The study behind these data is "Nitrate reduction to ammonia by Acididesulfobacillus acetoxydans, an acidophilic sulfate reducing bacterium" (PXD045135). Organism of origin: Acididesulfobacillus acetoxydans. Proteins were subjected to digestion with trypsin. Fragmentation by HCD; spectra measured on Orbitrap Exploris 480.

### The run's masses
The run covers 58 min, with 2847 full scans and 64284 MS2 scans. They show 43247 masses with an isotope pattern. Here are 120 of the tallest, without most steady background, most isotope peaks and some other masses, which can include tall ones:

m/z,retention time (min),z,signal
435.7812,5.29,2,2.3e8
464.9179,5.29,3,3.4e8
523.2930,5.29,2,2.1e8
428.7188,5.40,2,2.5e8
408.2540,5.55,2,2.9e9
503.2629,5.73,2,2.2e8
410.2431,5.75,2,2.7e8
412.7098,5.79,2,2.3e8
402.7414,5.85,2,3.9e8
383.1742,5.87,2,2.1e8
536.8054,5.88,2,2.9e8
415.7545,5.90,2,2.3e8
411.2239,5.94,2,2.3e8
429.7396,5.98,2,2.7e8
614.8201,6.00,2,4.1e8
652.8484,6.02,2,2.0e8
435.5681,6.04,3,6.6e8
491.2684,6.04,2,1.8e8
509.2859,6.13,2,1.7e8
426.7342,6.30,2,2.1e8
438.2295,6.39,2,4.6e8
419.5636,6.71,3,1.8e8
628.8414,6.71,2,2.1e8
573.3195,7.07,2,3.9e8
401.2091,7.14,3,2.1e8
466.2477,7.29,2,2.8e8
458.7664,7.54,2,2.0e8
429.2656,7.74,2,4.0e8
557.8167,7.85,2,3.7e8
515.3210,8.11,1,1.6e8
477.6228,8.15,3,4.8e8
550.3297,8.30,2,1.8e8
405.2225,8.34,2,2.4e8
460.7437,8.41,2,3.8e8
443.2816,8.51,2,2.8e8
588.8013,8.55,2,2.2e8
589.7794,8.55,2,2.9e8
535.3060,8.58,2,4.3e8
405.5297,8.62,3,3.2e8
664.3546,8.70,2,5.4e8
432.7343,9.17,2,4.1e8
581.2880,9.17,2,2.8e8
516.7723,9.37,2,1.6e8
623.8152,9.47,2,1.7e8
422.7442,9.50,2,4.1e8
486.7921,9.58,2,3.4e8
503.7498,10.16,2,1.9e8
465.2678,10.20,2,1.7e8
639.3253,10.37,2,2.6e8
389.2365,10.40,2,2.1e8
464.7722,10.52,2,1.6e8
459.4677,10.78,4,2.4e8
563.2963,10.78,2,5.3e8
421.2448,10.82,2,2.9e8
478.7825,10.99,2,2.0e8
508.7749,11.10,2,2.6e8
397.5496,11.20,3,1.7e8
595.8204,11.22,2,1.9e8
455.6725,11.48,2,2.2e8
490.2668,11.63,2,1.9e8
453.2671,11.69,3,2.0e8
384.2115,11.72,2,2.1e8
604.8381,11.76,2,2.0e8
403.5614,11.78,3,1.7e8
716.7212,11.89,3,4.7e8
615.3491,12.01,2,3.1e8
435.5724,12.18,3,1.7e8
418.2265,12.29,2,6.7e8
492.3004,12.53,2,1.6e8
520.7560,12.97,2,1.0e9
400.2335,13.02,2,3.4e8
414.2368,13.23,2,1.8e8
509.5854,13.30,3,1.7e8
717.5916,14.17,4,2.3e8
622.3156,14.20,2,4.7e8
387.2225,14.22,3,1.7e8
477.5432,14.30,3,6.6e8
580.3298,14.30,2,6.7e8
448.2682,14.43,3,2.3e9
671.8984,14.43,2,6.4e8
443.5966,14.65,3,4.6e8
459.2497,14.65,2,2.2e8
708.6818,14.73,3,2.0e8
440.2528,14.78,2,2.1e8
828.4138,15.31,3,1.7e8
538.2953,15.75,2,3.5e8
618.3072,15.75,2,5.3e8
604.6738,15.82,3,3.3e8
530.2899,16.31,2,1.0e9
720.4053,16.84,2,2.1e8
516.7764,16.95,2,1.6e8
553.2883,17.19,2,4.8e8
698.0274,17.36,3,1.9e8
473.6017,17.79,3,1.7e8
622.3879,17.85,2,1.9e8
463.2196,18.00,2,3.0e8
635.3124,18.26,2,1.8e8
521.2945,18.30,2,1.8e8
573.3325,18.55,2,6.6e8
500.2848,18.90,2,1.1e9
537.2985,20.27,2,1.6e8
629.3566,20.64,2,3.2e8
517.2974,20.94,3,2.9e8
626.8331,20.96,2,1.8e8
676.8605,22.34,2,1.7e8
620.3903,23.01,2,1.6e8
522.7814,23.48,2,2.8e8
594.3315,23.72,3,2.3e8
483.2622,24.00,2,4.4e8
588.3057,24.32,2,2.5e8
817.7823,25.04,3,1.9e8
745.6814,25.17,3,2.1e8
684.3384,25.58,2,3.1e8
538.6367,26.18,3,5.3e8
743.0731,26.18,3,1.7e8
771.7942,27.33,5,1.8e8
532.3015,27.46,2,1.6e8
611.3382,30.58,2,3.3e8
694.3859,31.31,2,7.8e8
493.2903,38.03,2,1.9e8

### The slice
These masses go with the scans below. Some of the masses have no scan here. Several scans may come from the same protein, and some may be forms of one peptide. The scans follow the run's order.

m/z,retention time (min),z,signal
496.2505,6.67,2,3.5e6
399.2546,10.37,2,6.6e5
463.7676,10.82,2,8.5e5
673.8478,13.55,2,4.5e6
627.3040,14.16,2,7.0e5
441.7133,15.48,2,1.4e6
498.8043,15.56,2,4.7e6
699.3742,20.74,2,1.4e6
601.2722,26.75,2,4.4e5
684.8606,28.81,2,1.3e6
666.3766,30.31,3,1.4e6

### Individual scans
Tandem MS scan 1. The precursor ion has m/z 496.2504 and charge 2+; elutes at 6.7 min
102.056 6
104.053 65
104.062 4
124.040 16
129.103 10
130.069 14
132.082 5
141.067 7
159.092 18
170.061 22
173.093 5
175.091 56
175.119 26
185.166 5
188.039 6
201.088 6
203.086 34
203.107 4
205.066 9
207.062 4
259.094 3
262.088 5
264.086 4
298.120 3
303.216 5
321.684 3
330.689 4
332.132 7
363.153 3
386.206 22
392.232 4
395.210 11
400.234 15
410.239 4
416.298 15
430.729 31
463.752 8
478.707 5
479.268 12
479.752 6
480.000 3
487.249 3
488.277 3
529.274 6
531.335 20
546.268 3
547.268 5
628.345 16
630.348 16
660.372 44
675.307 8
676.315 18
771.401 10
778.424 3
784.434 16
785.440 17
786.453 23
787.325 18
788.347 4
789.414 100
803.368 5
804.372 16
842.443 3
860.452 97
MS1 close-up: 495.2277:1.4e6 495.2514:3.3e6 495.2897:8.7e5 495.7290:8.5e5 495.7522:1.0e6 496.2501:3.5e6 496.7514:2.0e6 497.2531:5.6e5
Labelled peaks:
  789.414 y6
  860.452 y7
  104.053 imm. M
  175.091 a2
  660.372 y5
  203.086 b2
  430.729 y7^2+
  175.119 y1
  386.206 y6-H2O^2+
  416.298 y3
  395.210 y6^2+
  771.401 y6-H2O
  332.132 b3
  102.056 imm. E
  201.088 int. AE
  173.093 int. AE-CO
  303.216 y2
  330.689 y5^2+
  487.249 parent-H2O^2+
  842.443 y7-H2O
  321.684 y5-H2O^2+
  259.094 int. EE
Proposed peptide: MAEEDLKR
P(correct): 99%
Protein: GDP-mannose 4,6-dehydratase (gmd, A0A8S0WKS7)
Probable second peptide in the scan: GM[+15.9949]GVVEPQR (2+), giving b2 205.066, b3 262.088, y3 400.234, y4 529.274, y5 628.345, y7 784.434

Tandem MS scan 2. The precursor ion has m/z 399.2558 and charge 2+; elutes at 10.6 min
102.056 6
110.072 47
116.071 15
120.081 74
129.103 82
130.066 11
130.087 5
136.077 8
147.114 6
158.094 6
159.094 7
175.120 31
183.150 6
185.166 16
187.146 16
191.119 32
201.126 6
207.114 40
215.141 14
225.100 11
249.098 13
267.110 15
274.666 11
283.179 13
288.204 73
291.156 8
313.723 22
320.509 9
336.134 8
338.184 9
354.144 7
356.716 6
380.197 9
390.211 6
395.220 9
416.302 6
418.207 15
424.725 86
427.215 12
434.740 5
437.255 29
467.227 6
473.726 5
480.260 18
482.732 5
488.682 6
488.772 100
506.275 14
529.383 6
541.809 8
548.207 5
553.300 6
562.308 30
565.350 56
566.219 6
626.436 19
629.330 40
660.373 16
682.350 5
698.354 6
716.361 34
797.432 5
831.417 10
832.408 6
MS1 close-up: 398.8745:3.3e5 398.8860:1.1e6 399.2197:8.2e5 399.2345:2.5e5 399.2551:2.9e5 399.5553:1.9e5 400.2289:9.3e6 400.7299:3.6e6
Labelled peaks:
  288.204 y2
  175.120 y1
  313.723 y5^2+
  626.436 y5
  529.383 y4
  158.094 y1-NH3
  416.302 y3
Proposed peptide: GNPLKLR
P(correct): 90%
Protein: Molybdopterin molybdenumtransferase (DEACI_1417, A0A8S0W7T0)

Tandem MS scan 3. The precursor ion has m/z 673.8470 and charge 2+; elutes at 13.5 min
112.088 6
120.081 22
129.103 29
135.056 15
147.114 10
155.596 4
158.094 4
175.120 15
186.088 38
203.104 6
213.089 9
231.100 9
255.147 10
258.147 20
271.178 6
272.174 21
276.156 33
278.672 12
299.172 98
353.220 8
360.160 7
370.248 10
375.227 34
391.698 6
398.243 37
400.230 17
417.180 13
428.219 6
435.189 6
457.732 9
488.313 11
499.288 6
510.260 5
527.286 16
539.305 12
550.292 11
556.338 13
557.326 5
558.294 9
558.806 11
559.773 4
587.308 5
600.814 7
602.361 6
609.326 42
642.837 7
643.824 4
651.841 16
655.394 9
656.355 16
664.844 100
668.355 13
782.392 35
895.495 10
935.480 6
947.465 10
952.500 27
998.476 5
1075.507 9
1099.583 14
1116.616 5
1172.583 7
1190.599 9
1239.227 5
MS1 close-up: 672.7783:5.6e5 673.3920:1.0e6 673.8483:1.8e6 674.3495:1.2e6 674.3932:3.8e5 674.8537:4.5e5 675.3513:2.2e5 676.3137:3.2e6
Labelled peaks:
  664.844 parent-H2O^2+
  609.326 y10^2+
  782.392 y6-NH3
  952.500 y8-NH3
  120.081 imm. F
  272.174 y2
  400.230 y3
  175.120 y1
  1099.583 y9-NH3
  556.338 y4
  417.180 b4-H2O
  668.355 y5-NH3
  539.305 y4-NH3
  550.292 y9-NH3^2+
  558.806 y9^2+
  255.147 y2-NH3
  947.465 b8
  895.495 y7-NH3
  231.100 b2
  213.089 b2-H2O
  1075.507 b9
  360.160 b3-H2O
  600.814 y10-NH3^2+
  1172.583 b10
  203.104 a2
  435.189 b4
  391.698 y6-NH3^2+
  112.088 imm. R-NH3
  1116.616 y9
  158.094 y1-NH3
Proposed peptide: ETFGLNERQPR
P(correct): 99%
Protein: Molybdopterin molybdenumtransferase (DEACI_1417, A0A8S0W7T0)

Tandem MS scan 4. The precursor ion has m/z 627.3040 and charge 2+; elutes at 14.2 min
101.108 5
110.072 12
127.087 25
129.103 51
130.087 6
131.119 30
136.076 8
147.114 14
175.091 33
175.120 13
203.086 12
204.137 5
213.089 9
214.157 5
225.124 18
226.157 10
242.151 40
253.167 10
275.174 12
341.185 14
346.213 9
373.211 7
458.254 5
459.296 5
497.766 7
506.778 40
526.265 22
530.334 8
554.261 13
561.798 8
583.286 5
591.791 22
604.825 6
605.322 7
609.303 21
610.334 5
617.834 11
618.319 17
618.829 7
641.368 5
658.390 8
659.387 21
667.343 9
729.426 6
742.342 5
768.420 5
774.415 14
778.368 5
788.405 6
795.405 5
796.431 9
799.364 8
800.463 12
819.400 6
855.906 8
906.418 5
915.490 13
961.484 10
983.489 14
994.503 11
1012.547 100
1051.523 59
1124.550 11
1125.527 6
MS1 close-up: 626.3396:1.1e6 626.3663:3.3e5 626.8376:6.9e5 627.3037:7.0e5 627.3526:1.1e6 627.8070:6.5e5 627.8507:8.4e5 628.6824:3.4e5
Labelled peaks:
  1051.523 y10
  129.103 y1-H2O
  175.091 a2
  526.265 y10^2+
  591.791 y11^2+
  659.387 y6
  147.114 y1
  774.415 y7
  203.086 b2
  275.174 y3
  994.503 y9
  136.076 imm. Y
  130.087 y1-NH3
  101.108 imm. K
  204.137 y2
Proposed peptide: AMGGYDLRDAGK
P(correct): 99%
Protein: Molybdopterin molybdenumtransferase (DEACI_1417, A0A8S0W7T0)
Probable second peptide in the scan: IQPDAAQAIAQK (2+), giving b2 242.151, y3 346.213, y4 459.296, y5 530.334, y6 658.390, y7 729.426, b8 795.405, y8 800.463, y9 915.490, y10 1012.547

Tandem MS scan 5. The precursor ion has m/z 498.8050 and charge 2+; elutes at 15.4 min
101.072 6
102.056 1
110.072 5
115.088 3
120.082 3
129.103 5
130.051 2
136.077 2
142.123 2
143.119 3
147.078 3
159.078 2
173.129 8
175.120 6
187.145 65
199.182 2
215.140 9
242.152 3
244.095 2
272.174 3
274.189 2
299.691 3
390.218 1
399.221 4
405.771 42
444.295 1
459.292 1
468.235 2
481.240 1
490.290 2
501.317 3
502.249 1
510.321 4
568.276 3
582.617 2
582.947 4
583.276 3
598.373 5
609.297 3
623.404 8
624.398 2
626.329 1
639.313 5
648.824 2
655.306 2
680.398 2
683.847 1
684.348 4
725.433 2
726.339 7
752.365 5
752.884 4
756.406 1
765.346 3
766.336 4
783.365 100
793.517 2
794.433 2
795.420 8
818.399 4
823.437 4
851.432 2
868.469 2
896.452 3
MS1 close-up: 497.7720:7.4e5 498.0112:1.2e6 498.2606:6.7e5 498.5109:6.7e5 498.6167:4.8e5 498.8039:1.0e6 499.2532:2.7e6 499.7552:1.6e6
Labelled peaks:
  405.771 y7^2+
  623.404 y5-NH3
  175.120 y1
  510.321 y4-NH3
  272.174 y2
  490.290 parent-NH3^2+
  244.095 b3
  725.433 b7
  159.078 a2
Proposed peptide: ADGILRVPR
P(correct): 95%
Protein: Molybdopterin molybdenumtransferase (DEACI_1417, A0A8S0W7T0)

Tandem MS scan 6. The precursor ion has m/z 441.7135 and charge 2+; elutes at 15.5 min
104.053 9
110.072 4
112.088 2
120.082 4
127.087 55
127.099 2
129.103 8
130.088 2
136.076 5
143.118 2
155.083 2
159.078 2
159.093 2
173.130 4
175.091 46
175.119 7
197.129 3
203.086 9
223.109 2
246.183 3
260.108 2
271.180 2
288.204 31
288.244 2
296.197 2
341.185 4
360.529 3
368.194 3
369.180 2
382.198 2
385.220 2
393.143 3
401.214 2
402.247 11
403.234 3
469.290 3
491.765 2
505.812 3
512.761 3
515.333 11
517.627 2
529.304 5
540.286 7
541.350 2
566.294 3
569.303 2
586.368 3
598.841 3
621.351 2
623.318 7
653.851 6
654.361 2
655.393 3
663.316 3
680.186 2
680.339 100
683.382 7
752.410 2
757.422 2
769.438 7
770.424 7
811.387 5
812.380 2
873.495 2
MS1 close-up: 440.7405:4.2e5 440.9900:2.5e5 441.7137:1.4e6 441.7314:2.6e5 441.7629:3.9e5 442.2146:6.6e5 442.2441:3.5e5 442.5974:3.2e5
Relative to scan 4, the neutral mass is about 371.18 Da lighter. Shared peaks include that scan's b2. Shifted by that mass: scan 4's y6 to 288.204 (y2 here), y7 to 403.234 (y3 here), y9 to 623.318 (y5 here), y10 to 680.339 (y6 here).
Labelled peaks:
  680.339 y6
  175.091 a2
  288.204 y2
  104.053 imm. M
  203.086 b2
  175.119 y1
  623.318 y5
  136.076 imm. Y
  811.387 y7
  403.234 y3
  663.316 y6-NH3
  393.143 int. GGYD
  566.294 y4
  385.220 y3-H2O
  112.088 imm. R-NH3
  271.180 y2-NH3
  260.108 b3
Proposed peptide: AMGGYDLR
P(correct): 99%
Protein: Molybdopterin molybdenumtransferase (DEACI_1417, A0A8S0W7T0)

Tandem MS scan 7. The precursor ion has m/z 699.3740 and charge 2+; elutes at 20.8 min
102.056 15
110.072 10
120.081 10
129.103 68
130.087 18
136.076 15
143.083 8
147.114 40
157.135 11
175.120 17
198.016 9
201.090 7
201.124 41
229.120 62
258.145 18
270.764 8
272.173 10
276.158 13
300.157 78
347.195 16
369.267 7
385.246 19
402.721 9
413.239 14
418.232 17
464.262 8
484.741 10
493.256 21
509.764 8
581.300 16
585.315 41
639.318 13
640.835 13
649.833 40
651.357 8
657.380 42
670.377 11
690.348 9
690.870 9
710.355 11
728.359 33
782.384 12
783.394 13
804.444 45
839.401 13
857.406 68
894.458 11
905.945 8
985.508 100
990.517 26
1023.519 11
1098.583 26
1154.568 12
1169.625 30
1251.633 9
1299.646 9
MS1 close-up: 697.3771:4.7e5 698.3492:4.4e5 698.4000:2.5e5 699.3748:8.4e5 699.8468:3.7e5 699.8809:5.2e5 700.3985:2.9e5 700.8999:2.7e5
Labelled peaks:
  985.508 y8
  300.157 b3
  857.406 y7
  129.103 y1-H2O
  229.120 b2
  585.315 y10^2+
  201.124 a2
  147.114 y1
  649.833 y11^2+
  728.359 y6
  1169.625 y10
  1098.583 y9
  493.256 y8^2+
  385.246 a4
  130.087 y1-NH3
  258.145 y2-H2O
  418.232 y4
  581.300 y5
  347.195 y3
  136.076 imm. Y
  102.056 imm. E
  413.239 b4
  839.401 y7-H2O
  640.835 y11-H2O^2+
  276.158 y2
  710.355 y6-H2O
  670.377 b6
  120.081 imm. F
  484.741 y8-NH3^2+
  690.870 parent-NH3^2+
  1251.633 b11
  143.083 int. AA
  201.090 int. EA
Proposed peptide: VEAIKEFYAAEK
P(correct): 99%
Protein: Dinucleotide-utilizing enzyme possibly involved in molybdopterin or thiamin biosynthesis (DEACI_2556, A0A8S0XC64)

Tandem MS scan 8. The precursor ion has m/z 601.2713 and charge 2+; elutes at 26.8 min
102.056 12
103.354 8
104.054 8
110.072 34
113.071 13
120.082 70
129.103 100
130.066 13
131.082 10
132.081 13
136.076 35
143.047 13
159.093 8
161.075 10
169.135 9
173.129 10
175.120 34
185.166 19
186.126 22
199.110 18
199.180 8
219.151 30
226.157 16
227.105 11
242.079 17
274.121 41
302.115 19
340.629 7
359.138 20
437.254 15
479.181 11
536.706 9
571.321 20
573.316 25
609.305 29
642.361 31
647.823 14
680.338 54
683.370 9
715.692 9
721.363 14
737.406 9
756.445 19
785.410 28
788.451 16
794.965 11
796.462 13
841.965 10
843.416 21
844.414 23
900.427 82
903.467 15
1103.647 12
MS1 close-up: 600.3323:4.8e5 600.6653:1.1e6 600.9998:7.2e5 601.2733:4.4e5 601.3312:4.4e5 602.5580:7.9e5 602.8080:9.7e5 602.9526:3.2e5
Labelled peaks:
  900.427 y8
  680.338 y6
  274.121 a2
  136.076 imm. Y
  175.120 y1
  609.305 y5
  844.414 y7 isotope
  843.416 y7
  359.138 b3
  302.115 b2
  437.254 y3
  159.093 imm. W
Proposed peptide: DWGYAGDYVR
P(correct): 99%
Protein: GDP-mannose 4,6-dehydratase (gmd, A0A8S0WKS7)

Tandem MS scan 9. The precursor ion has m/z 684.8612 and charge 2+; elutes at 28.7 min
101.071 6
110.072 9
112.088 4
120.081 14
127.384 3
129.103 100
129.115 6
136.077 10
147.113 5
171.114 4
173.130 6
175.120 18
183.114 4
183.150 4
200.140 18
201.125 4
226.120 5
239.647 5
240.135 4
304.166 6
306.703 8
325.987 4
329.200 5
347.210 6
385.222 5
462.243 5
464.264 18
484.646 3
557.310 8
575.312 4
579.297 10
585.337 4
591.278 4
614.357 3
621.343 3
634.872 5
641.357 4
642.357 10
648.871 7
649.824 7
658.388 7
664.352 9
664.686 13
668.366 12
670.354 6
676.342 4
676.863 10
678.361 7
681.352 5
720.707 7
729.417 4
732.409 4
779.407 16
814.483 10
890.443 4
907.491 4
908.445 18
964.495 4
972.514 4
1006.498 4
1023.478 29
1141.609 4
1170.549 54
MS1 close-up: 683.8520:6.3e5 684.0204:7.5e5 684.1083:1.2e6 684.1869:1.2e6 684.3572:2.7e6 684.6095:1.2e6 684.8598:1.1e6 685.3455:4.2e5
Labelled peaks: no assignments
Proposed peptide: no confident match
Some peaks fit a peptide that may have been co-isolated: AKFDETVDAAFR (2+), giving y1 175.120, b2 200.140, b3 347.210, y4 464.264, b5 591.278, y6 678.361, y7 779.407, y8 908.445, y9 1023.478, y10 1170.549

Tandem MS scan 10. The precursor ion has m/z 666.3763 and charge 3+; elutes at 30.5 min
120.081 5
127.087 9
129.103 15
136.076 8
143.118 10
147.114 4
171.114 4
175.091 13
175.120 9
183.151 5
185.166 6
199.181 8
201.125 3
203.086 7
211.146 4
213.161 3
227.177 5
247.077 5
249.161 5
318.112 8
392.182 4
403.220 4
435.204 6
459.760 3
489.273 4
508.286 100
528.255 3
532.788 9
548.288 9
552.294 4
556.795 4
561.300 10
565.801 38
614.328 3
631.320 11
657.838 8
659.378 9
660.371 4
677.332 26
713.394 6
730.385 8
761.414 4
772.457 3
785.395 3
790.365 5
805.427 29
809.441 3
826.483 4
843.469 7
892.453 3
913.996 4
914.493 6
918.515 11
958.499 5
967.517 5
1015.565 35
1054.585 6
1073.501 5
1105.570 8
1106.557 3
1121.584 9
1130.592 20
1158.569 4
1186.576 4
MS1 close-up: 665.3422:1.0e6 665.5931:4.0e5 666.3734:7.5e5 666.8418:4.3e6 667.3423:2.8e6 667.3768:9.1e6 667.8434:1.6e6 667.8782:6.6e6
Labelled peaks:
  143.118 a2
  659.378 y5
  175.120 y1
  843.469 b16^2+
  914.493 y16^2+ isotope
  660.371 parent-H2O^3+
  171.114 b2
  913.996 y16^2+
  772.457 y6
Proposed peptide: AVGEDIVEGEILLPIHHR
P(correct): 90%
Protein: Molybdopterin molybdenumtransferase (DEACI_1417, A0A8S0W7T0)
Probable second peptide in the scan: AMDPLKELMER (2+), giving b2 203.086, b3 318.112, y3 435.204, b5 528.255, y4 548.288, y5 677.332, b7 785.395, y6 805.427, y7 918.515, y8 1015.565, y9 1130.592

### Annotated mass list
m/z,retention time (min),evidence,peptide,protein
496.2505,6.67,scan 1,MAEEDLKR,gmd
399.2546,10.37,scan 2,GNPLKLR,Molybdopterin molybdenumtransferase (A0A8S0W7T0)
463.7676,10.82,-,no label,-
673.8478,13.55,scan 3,ETFGLNERQPR,Molybdopterin molybdenumtransferase (A0A8S0W7T0)
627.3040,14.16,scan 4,AMGGYDLRDAGK,Molybdopterin molybdenumtransferase (A0A8S0W7T0)
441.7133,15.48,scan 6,AMGGYDLR,Molybdopterin molybdenumtransferase (A0A8S0W7T0)
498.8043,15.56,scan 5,ADGILRVPR,Molybdopterin molybdenumtransferase (A0A8S0W7T0)
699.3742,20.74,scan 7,VEAIKEFYAAEK,Dinucleotide-utilizing enzyme possibly involved in molybdopterin or thiamin biosynthesis (A0A8S0XC64)
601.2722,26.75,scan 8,DWGYAGDYVR,gmd
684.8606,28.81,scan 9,no label,-
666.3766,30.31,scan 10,AVGEDIVEGEILLPIHHR,Molybdopterin molybdenumtransferase (A0A8S0W7T0)

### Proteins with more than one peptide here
- Scans 1 and 8: 2 peptides of GDP-mannose 4,6-dehydratase (gmd, A0A8S0WKS7). These scans cover residues 216-225 and 326-333 of its 392 residues.
- Scans 2, 3, 4, 5, 6 and 10: 6 peptides of Molybdopterin molybdenumtransferase (DEACI_1417, A0A8S0W7T0). These scans cover residues 71-81, 133-150, 372-380, 497-503 and 621-632 of its 643 residues.